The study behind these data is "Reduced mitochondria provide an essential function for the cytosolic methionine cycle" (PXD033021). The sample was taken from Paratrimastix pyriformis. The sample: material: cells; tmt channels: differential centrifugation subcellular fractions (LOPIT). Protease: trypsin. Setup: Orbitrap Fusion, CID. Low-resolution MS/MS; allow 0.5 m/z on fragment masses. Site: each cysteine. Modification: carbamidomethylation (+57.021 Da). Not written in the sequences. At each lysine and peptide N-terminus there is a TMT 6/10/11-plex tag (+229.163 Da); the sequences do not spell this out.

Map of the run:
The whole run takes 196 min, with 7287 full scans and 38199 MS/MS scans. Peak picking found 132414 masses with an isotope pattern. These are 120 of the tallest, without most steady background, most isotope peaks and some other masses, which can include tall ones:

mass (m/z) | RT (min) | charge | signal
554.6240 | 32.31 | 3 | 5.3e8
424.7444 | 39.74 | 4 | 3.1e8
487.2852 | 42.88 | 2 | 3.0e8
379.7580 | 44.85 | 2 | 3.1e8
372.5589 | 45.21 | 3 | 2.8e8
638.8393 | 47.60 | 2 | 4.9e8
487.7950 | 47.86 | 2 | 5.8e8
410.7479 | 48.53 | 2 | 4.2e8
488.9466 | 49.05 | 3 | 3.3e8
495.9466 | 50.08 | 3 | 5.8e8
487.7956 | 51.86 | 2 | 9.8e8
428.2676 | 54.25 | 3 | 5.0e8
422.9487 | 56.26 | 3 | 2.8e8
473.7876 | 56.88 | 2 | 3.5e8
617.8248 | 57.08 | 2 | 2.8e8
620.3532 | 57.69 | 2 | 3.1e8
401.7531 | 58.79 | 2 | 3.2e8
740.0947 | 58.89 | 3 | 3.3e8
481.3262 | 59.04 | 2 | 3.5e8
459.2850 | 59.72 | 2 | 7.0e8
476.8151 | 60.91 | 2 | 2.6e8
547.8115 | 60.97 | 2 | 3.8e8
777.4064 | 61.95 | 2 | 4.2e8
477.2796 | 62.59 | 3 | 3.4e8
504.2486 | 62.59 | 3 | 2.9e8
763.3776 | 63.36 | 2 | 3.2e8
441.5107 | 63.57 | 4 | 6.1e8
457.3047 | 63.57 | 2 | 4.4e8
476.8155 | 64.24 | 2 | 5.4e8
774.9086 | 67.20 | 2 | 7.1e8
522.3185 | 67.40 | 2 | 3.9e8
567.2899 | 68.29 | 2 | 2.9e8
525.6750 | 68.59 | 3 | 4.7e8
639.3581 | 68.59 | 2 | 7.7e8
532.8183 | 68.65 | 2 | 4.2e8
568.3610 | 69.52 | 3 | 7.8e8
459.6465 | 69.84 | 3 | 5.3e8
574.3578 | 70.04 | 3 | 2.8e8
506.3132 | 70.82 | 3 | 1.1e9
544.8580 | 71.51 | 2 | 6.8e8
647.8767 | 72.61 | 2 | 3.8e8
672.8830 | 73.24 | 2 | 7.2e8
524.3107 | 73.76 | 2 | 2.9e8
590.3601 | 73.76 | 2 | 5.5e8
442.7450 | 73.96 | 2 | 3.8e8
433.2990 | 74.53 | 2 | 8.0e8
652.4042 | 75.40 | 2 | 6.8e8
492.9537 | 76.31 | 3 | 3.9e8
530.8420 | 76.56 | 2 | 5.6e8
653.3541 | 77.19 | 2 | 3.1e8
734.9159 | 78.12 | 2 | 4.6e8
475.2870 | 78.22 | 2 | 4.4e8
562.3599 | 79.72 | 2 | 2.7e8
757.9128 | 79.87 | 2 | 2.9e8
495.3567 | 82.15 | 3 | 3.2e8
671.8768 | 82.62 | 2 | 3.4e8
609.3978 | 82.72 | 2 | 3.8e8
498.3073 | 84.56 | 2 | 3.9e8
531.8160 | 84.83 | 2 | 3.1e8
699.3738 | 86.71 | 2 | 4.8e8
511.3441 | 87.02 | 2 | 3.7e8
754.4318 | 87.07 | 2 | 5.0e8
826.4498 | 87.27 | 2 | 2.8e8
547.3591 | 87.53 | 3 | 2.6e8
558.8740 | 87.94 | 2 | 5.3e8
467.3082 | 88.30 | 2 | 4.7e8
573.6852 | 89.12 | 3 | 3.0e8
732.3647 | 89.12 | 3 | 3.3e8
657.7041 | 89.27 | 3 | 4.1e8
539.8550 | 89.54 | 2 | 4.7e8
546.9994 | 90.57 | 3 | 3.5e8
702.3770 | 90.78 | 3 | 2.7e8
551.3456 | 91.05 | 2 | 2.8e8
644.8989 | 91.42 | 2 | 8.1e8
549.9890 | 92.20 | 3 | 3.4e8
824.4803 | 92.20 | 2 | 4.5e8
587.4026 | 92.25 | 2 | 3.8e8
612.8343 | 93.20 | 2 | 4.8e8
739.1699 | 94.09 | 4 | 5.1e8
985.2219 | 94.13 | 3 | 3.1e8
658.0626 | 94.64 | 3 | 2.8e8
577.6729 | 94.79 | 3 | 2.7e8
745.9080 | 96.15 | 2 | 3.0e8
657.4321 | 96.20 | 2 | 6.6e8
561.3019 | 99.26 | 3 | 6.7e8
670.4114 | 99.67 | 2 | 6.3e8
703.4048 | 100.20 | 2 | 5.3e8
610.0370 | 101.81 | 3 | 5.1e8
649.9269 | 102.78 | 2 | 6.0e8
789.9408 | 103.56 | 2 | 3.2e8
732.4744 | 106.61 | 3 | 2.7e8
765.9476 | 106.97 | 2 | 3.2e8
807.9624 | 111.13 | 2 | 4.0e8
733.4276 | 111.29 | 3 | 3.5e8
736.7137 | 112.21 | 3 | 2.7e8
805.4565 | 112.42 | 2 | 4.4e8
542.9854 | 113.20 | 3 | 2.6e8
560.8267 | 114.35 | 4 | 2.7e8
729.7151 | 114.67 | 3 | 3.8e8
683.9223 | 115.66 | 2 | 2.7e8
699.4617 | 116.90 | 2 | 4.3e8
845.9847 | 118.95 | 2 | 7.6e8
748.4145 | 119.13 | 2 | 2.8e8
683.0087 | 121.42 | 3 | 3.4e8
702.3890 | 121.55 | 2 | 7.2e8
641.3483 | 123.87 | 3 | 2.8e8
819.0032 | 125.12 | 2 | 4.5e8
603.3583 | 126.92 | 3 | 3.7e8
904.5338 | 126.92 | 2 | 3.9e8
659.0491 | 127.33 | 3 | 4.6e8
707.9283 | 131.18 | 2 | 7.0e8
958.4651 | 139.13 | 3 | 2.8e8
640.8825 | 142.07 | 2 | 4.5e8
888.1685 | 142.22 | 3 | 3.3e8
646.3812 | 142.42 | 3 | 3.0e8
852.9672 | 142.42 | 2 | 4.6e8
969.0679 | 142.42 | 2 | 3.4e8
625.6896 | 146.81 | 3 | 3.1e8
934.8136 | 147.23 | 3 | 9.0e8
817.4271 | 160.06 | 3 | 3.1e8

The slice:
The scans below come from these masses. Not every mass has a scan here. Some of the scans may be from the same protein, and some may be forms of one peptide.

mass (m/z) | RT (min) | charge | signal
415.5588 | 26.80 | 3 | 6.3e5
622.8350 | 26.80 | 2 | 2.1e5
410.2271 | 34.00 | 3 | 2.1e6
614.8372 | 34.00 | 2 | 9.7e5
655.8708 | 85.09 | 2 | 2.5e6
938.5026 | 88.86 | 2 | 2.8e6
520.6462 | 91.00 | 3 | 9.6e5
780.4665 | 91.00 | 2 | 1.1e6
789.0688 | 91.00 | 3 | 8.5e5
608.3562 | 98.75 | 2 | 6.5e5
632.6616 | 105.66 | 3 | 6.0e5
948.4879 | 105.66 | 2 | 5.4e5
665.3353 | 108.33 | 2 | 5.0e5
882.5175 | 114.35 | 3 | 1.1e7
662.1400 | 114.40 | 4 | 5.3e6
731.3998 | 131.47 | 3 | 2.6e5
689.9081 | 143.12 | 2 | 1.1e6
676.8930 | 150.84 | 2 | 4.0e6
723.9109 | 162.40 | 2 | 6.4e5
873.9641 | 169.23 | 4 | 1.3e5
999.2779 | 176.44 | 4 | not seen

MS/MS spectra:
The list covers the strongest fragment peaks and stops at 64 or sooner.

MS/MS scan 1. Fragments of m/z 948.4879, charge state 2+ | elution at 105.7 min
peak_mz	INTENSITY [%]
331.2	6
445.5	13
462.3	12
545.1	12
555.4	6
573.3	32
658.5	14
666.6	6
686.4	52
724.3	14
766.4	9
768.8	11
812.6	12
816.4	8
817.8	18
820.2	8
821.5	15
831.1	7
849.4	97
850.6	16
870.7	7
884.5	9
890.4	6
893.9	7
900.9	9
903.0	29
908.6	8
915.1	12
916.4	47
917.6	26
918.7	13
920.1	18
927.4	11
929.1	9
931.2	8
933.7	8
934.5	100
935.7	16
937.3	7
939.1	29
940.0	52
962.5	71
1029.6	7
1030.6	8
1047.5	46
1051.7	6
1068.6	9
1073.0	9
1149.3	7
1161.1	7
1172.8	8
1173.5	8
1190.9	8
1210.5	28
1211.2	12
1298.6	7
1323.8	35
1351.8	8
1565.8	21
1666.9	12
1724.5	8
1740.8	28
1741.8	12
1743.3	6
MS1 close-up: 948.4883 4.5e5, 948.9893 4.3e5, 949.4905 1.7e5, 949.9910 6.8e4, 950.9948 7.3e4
Candidate: TGGQLYLPLSCNGMR
Chance of being right: 99%
Assignments: 724.3 y6; 934.5 y8; 1047.5 y9; 1210.5 y10; 1323.8 y11; 1565.8 y14; 331.2 b1; 573.3 b4; 686.4 b5; 849.4 b6; 962.5 b7; 1172.8 b9; 820.2 y7-NH3; 555.4 b4-H2O; 658.5 a5; 821.5 a6; 935.7 y8 13C

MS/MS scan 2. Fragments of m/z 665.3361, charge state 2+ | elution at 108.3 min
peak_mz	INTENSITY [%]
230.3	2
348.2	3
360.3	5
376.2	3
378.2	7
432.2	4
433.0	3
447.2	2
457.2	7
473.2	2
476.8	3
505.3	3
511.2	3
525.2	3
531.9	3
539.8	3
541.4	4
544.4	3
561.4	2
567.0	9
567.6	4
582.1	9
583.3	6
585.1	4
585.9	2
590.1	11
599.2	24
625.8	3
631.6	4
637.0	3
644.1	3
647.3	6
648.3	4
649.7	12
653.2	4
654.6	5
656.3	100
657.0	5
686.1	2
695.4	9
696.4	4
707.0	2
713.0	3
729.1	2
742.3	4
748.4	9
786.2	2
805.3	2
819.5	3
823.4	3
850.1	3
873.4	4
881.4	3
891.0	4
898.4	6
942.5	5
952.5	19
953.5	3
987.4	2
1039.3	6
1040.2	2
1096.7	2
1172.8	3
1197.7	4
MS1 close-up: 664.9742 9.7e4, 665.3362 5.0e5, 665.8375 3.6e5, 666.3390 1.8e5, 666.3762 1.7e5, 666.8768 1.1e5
Candidate: AGVSGFGFSGTN
Chance of being right: 99%
Assignments: 378.2 y4; 525.2 y5; 582.1 y6; 786.2 y8; 873.4 y9; 457.2 b3; 544.4 b4; 748.4 b6; 805.3 b7; 952.5 b8; 1197.7 b11; 656.3 p-H2O++; 953.5 b8 13C

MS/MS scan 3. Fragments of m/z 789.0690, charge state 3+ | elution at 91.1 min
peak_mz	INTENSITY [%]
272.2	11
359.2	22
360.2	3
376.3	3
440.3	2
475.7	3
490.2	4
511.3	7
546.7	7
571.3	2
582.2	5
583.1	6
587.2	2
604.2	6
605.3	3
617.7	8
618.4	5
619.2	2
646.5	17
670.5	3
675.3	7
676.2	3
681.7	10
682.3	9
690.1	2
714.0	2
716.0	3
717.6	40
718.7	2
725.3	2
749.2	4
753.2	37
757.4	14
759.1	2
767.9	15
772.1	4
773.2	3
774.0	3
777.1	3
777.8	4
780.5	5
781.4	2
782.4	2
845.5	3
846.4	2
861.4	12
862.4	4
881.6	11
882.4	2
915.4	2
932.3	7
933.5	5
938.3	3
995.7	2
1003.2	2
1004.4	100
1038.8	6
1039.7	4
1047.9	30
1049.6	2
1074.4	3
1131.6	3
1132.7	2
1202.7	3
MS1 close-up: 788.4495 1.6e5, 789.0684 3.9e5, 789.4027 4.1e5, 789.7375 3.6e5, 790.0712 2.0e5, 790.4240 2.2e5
Candidate: GPAAAAGGPAAAAAGAAAADANMSPR
Chance of being right: 90%
Assignments: 272.2 y2; 359.2 y3; 490.2 y4; 604.2 y5; 675.3 y6; 861.4 y8; 932.3 y9; 1074.4 y11; 1131.6 y12; 782.4 b8; 646.5 b15++; 681.7 b16++; 717.6 b17++; 753.2 b18++; 881.6 b21++; 1004.4 b23++; 1047.9 b24++; 915.4 y9-NH3; 360.2 y3 13C; 605.3 y5 13C; 676.2 y6 13C; 862.4 y8 13C; 1132.7 y12 13C

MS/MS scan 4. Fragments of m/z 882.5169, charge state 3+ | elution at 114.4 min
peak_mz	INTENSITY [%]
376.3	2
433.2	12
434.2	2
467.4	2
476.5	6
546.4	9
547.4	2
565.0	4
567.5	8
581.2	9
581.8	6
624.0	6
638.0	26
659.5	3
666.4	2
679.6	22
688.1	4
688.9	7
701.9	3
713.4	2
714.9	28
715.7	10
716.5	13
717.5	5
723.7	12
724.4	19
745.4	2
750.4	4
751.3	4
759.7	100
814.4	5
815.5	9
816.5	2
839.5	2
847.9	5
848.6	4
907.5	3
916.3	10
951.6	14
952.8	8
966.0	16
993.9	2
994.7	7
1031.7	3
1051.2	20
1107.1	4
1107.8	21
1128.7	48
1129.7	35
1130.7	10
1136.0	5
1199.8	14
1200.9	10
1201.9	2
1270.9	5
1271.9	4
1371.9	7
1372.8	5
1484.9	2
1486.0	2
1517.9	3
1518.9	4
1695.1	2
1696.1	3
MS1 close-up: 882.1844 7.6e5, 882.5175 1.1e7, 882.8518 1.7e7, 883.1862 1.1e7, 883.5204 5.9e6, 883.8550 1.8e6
Candidate: AALNNTHPLLTAAPSEVGLLGK
Chance of being right: 99%
Assignments: 376.3 y1; 433.2 y2; 546.4 y3; 659.5 y4; 716.5 y5; 815.5 y6; 1031.7 y8; 1128.7 y9; 565.0 y9++; 1199.8 y10; 1270.9 y11; 1371.9 y12; 1484.9 y13; 1695.1 y15; 847.9 y15++; 713.4 b5; 814.4 b6; 951.6 b7; 476.5 b7++; 638.0 b10++; 723.7 b12++; 1517.9 b13; 759.7 b13++; 966.0 b17++; 993.9 b18++; 1107.1 b20++; 679.6 b11-H2O++; 714.9 b12-H2O++; 750.4 b13-H2O++; 581.2 b9++ or b4-H2O; 916.3 b16++ or y16++; 434.2 y2 13C; 547.4 y3 13C; 717.5 y5 13C; 816.5 y6 13C; 1129.7 y9 13C; 1200.9 y10 13C; 1271.9 y11 13C; 1372.8 y12 13C; 1486.0 y13 13C

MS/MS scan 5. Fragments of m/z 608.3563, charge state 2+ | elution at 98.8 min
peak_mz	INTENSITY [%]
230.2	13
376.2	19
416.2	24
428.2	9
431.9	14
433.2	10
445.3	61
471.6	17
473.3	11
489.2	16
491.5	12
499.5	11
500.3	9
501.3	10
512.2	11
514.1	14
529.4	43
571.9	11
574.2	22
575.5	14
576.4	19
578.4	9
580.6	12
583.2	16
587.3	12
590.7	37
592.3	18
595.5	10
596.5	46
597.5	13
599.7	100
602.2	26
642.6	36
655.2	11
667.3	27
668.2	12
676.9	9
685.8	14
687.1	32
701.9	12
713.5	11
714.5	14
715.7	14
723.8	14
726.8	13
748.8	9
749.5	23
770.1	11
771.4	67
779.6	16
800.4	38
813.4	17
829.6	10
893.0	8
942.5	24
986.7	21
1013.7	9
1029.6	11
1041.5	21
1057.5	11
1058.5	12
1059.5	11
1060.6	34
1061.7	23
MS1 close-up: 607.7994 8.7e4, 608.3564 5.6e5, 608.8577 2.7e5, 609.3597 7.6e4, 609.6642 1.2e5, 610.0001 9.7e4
Candidate: WLLENGVR
Chance of being right: 99%
Assignments: 445.3 y4; 574.2 y5; 687.1 y6; 800.4 y7; 416.2 b1; 529.4 b2; 642.6 b3; 771.4 b4; 942.5 b6; 1041.5 b7; 501.3 a2; 599.7 p-H2O++

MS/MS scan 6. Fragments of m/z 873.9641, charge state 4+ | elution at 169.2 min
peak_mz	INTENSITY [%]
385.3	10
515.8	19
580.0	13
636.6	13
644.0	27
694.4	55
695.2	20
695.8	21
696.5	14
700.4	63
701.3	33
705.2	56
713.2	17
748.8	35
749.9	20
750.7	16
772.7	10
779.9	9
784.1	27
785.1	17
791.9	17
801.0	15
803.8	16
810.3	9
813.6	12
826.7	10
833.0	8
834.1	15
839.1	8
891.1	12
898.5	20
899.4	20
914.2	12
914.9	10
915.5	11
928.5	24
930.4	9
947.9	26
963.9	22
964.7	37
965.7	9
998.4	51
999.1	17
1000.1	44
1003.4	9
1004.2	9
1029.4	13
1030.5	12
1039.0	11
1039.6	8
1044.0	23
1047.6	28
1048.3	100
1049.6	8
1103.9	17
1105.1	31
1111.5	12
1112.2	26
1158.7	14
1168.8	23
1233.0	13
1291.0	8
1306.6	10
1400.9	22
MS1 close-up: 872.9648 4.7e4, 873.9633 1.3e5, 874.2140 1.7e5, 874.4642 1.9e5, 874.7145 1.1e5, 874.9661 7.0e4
Candidate: GPESLGQMEQIVTDLVASHPYESTPLVLPR
Chance of being right: 99%
Assignments: 385.3 y3; 694.4 y6; 636.6 y11++; 705.2 y12++; 748.8 y13++; 784.1 y14++; 833.0 y15++; 947.9 y17++; 998.4 y18++; 1047.6 y19++; 898.5 b7; 1029.4 b8; 1158.7 b9; 700.4 b11++; 914.9 b15++; 1111.5 b19++; 1306.6 b22++; 695.2 y6 13C

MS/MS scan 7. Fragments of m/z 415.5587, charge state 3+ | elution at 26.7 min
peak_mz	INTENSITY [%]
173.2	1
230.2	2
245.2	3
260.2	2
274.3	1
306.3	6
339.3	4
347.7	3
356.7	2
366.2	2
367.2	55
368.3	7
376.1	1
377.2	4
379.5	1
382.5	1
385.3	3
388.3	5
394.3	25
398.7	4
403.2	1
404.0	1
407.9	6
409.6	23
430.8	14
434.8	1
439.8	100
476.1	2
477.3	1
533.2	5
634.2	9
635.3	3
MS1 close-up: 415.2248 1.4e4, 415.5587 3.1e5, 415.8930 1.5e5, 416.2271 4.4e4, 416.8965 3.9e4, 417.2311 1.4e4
Candidate: HPM[Oxidation]TGVTTR
Chance of being right: 98%
Assignments: 377.2 y3; 476.1 y4; 533.2 y5; 634.2 y6; 439.8 y8++; 367.2 b1; 306.3 b3++; 356.7 b4++; 385.3 b5++; 430.8 y8-H2O++; 347.7 b4-H2O++; 339.3 a1; 409.6 p-H2O+++; 368.3 b1 13C; 635.3 y6 13C

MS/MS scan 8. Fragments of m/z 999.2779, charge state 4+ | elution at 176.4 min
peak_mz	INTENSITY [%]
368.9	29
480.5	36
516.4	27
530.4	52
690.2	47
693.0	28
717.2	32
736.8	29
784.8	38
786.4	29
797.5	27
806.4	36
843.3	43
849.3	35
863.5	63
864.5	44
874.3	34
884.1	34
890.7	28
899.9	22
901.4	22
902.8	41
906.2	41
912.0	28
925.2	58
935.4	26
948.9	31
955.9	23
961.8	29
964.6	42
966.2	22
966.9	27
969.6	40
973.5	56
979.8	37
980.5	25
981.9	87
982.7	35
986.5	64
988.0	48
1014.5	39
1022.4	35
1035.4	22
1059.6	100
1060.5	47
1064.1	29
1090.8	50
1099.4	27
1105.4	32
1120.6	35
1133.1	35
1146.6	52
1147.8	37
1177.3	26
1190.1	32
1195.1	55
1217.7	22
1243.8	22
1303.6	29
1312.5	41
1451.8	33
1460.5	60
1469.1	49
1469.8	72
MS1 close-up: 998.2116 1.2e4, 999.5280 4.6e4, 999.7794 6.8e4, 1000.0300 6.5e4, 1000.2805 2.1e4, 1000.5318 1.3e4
Candidate: LFNMQPVPTNTLVINSDWALMANTLSSSTQNK
Chance of being right: 75%
Assignments: 806.4 y5; 1099.4 y18++; 1312.5 y22++; 863.5 b5; 1059.6 b7; 1177.3 b19-H2O++; 864.5 b5 13C; 1060.5 b7 13C

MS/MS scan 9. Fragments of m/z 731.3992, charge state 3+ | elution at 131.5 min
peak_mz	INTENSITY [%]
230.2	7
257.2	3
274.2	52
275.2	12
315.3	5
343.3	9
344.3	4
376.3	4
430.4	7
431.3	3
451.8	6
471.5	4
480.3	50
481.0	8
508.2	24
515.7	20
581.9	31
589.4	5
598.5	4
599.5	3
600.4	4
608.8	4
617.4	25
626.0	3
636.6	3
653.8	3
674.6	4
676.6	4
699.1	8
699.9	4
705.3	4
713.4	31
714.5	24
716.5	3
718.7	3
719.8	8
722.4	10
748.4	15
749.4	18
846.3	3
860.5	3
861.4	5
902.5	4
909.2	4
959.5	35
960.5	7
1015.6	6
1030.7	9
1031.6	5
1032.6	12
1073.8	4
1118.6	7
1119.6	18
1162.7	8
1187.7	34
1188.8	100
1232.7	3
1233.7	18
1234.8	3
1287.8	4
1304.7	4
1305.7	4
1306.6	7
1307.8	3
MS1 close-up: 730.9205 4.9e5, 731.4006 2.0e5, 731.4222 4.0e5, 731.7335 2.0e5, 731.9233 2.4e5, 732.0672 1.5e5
Candidate: SLLMNNLFAPNDQ[Deamidated]QK
Chance of being right: 50%
Other possibilities: SLLMNNLFAPNDQQ[Deamidated]K - 45%
Assignments (top candidate): 376.3 y1; 748.4 y4; 959.5 y6; 480.3 y6++; 1030.7 y7; 515.7 y7++; 589.4 y8++; 430.4 b2; 674.6 b4; 902.5 b6; 1015.6 b7; 508.2 b7++; 1162.7 b8; 581.9 b8++; 1233.7 b9; 617.4 b9++; 909.2 b14++; 431.3 b2 13C; 960.5 y6 13C; 1031.6 y7 13C; 1234.8 b9 13C

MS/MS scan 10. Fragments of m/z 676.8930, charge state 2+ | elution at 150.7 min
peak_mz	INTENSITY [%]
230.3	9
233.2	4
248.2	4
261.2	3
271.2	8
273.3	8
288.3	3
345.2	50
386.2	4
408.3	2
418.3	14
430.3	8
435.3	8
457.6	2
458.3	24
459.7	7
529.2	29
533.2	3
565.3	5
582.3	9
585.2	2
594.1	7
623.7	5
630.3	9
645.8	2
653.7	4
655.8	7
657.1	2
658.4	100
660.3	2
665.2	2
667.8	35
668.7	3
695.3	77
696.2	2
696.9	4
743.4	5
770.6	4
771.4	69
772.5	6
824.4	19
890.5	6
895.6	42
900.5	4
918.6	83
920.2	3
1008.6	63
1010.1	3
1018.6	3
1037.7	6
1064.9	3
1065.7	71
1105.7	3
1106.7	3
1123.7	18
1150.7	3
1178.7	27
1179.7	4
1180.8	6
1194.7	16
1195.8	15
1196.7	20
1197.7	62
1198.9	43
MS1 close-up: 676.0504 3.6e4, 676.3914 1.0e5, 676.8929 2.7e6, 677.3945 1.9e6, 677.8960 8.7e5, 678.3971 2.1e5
Candidate: DLAELFFIR
Chance of being right: 99%
Assignments: 288.3 y2; 435.3 y3; 582.3 y4; 695.3 y5; 824.4 y6; 895.6 y7; 1008.6 y8; 345.2 b1; 458.3 b2; 529.2 b3; 658.4 b4; 771.4 b5; 918.6 b6; 1065.7 b7; 1178.7 b8; 271.2 y2-NH3; 418.3 y3-NH3; 565.3 y4-NH3; 900.5 b6-H2O; 430.3 a2; 743.4 a5; 1037.7 a7; 1150.7 a8; 667.8 p-H2O++; 696.2 y5 13C; 772.5 b5 13C; 1179.7 b8 13C

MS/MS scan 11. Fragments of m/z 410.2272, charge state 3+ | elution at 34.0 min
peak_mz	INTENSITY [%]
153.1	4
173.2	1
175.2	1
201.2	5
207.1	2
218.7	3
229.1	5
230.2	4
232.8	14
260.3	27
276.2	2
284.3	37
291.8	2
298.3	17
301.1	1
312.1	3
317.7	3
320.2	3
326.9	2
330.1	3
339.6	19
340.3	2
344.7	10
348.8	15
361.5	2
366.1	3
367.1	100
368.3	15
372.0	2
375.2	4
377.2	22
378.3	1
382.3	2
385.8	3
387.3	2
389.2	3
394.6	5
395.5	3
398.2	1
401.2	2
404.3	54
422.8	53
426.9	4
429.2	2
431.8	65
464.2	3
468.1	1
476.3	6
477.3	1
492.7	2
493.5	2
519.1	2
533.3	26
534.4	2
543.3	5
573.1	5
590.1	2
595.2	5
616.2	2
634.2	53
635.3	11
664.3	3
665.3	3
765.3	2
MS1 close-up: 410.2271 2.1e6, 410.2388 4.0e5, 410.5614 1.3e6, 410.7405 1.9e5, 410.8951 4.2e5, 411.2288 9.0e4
Relative to scan 7, this peptide measures about 15.99 Da lighter. The peaks in common include that scan's b1, y4, y5 and y6. Shifted by that mass, divided by the ion's charge: scan 7's b3++ to 298.3, b4++ to 348.8, y8++ to 431.8.
Candidate: HPMTGVTTR
Chance of being right: 99%
Assignments: 476.3 y4; 533.3 y5; 634.2 y6; 317.7 y6++; 765.3 y7; 431.8 y8++; 367.1 b1; 464.2 b2; 232.8 b2++; 595.2 b3; 298.3 b3++; 348.8 b4++; 422.8 y8-H2O++; 339.6 b4-H2O++; 377.2 y3 or b5++; 404.3 p-H2O+++; 368.3 b1 13C; 477.3 y4 13C; 534.4 y5 13C; 635.3 y6 13C

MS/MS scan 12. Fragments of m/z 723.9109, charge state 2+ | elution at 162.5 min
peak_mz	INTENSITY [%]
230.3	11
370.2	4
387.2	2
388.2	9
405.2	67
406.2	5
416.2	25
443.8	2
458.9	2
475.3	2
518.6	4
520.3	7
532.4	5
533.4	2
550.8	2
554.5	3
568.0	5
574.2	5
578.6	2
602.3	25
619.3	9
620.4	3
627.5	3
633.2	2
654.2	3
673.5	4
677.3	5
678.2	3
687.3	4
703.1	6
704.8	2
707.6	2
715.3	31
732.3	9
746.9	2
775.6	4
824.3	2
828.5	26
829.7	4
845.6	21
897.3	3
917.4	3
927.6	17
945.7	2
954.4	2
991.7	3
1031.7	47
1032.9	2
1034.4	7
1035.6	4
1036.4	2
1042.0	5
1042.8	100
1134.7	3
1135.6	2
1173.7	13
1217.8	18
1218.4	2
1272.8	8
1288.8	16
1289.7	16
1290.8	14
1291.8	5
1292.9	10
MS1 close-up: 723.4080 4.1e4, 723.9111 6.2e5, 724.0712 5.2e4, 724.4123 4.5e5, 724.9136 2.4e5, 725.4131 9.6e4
Candidate: WWLLVDMVR
Chance of being right: 99%
Assignments: 405.2 y3; 520.3 y4; 619.3 y5; 732.3 y6; 845.6 y7; 1031.7 y8; 416.2 b1; 602.3 b2; 828.5 b4; 927.6 b5; 1042.8 b6; 1173.7 b7; 1272.8 b8; 387.2 y3-H2O; 687.3 a3; 388.2 a1 or y3-NH3; 406.2 y3 13C; 620.4 y5 13C; 829.7 b4 13C

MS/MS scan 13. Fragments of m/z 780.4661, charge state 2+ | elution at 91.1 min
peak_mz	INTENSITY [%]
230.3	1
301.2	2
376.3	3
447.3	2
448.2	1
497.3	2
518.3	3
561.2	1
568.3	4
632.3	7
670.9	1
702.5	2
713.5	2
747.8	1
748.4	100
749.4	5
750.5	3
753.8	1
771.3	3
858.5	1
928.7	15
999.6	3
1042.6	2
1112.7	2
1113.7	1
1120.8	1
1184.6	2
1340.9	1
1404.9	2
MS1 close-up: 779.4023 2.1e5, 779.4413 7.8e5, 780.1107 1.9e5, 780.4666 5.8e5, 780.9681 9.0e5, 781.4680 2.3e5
Candidate: AM[Oxidation]LAPEALAAK
Chance of being right: 99%
Assignments: 376.3 y1; 447.3 y2; 518.3 y3; 702.5 y5; 928.7 y7; 999.6 y8; 301.2 b1; 632.3 b4; 858.5 b6; 1042.6 b8; 1184.6 b10

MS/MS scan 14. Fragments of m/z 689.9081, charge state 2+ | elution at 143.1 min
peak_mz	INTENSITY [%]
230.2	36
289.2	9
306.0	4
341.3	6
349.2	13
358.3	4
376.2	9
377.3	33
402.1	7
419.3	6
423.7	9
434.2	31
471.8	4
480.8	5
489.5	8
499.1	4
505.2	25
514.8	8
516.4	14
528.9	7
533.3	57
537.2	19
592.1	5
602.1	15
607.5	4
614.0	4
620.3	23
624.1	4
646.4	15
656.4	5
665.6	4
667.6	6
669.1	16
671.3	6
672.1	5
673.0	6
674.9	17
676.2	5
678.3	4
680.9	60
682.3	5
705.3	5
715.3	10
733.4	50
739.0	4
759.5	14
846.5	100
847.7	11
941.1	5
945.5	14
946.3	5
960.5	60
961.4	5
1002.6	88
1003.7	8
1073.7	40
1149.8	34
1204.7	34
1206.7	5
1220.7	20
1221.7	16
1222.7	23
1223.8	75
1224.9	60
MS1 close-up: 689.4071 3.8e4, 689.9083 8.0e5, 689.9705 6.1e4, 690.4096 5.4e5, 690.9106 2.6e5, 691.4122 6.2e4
Candidate: FGVSLLNLMR
Chance of being right: 99%
Assignments: 306.0 y2; 419.3 y3; 646.4 y5; 759.5 y6; 846.5 y7; 423.7 y7++; 945.5 y8; 1002.6 y9; 377.3 b1; 434.2 b2; 620.3 b4; 733.4 b5; 960.5 b7; 1073.7 b8; 1204.7 b9; 349.2 a1; 505.2 a3; 533.3 y4 or b3; 680.9 p-H2O++; 847.7 y7 13C; 961.4 b7 13C; 1003.7 y9 13C

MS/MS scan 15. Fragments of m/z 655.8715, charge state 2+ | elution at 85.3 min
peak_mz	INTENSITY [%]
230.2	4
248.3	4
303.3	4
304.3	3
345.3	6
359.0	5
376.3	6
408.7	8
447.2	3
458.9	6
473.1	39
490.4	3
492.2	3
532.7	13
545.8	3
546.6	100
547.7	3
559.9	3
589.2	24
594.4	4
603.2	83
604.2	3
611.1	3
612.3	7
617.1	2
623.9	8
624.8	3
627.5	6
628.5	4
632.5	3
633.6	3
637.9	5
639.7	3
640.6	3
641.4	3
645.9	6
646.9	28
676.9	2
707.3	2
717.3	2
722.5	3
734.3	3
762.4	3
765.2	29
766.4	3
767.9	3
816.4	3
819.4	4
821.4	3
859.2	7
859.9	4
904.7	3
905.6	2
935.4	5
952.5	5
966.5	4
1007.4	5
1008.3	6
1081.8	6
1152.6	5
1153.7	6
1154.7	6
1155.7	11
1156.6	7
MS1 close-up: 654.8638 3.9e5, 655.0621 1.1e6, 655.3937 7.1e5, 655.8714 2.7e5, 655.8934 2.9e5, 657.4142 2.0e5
Candidate: DFSADGLK
Chance of being right: 80%
Assignments: 376.3 y1; 546.6 y3; 819.4 y6; 966.5 y7; 345.3 b1; 492.2 b2; 765.2 b5; 935.4 b7; 632.5 b4-H2O; 646.9 p-H2O++; 547.7 y3 13C; 766.4 b5 13C

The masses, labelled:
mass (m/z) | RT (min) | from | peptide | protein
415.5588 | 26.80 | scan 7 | HPM[Oxidation]TGVTTR | Narbonolide/10-deoxymethynolide synthase PikA1 (A0ABQ8U9J5)
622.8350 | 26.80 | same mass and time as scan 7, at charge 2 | HPM[Oxidation]TGVTTR | Narbonolide/10-deoxymethynolide synthase PikA1 (A0ABQ8U9J5)
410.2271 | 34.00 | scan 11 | HPMTGVTTR | Narbonolide/10-deoxymethynolide synthase PikA1 (A0ABQ8U9J5)
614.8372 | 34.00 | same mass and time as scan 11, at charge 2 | HPMTGVTTR | Narbonolide/10-deoxymethynolide synthase PikA1 (A0ABQ8U9J5)
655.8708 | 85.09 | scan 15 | DFSADGLK (uncertain) | Narbonolide/10-deoxymethynolide synthase PikA1 (A0ABQ8U9J5), if the peptide is right
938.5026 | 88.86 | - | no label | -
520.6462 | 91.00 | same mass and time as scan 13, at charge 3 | AM[Oxidation]LAPEALAAK | Narbonolide/10-deoxymethynolide synthase PikA1 (A0ABQ8U9J5)
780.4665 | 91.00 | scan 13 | AM[Oxidation]LAPEALAAK | Narbonolide/10-deoxymethynolide synthase PikA1 (A0ABQ8U9J5)
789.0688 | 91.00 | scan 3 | GPAAAAGGPAAAAAGAAAADANMSPR | Narbonolide/10-deoxymethynolide synthase PikA1 (A0ABQ8U9J5)
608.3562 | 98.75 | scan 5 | WLLENGVR | Narbonolide/10-deoxymethynolide synthase PikA1 (A0ABQ8U9J5)
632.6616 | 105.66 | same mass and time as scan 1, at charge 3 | TGGQLYLPLSCNGMR | Narbonolide/10-deoxymethynolide synthase PikA1 (A0ABQ8U9J5)
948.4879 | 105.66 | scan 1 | TGGQLYLPLSCNGMR | Narbonolide/10-deoxymethynolide synthase PikA1 (A0ABQ8U9J5)
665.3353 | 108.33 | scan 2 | AGVSGFGFSGTN | Narbonolide/10-deoxymethynolide synthase PikA1 (A0ABQ8U9J5)
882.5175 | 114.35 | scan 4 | AALNNTHPLLTAAPSEVGLLGK | Narbonolide/10-deoxymethynolide synthase PikA1 (A0ABQ8U9J5)
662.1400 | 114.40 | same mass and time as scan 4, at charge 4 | AALNNTHPLLTAAPSEVGLLGK | Narbonolide/10-deoxymethynolide synthase PikA1 (A0ABQ8U9J5)
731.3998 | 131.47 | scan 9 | SLLMNNLFAPNDQ[Deamidated]QK (site uncertain) | Narbonolide/10-deoxymethynolide synthase PikA1 (A0ABQ8U9J5)
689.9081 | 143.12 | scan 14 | FGVSLLNLMR | Narbonolide/10-deoxymethynolide synthase PikA1 (A0ABQ8U9J5)
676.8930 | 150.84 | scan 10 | DLAELFFIR | Narbonolide/10-deoxymethynolide synthase PikA1 (A0ABQ8U9J5)
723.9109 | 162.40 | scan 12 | WWLLVDMVR | Narbonolide/10-deoxymethynolide synthase PikA1 (A0ABQ8U9J5)
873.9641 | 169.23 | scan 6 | GPESLGQMEQIVTDLVASHPYESTPLVLPR | Narbonolide/10-deoxymethynolide synthase PikA1 (A0ABQ8U9J5)
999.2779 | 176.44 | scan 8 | LFNMQPVPTNTLVINSDWALMANTLSSSTQNK (uncertain) | Narbonolide/10-deoxymethynolide synthase PikA1 (A0ABQ8U9J5), if the peptide is right

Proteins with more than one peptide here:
- Scans 1, 2, 3, 4, 5, 6, 7, 9, 10, 11, 12, 13 and 14: 12 peptides of Narbonolide/10-deoxymethynolide synthase PikA1 (PAPYR_8948, A0ABQ8U9J5). These scans cover residues 14057-14068, 14563-14584, 14803-14817, 15031-15039, 15179-15201, 15231-15241, 15467-15492, 15755-15764, 15876-15884, 15972-16001 and 16587-16595 of its 17079 residues. Scans 8 and 15 may belong here too.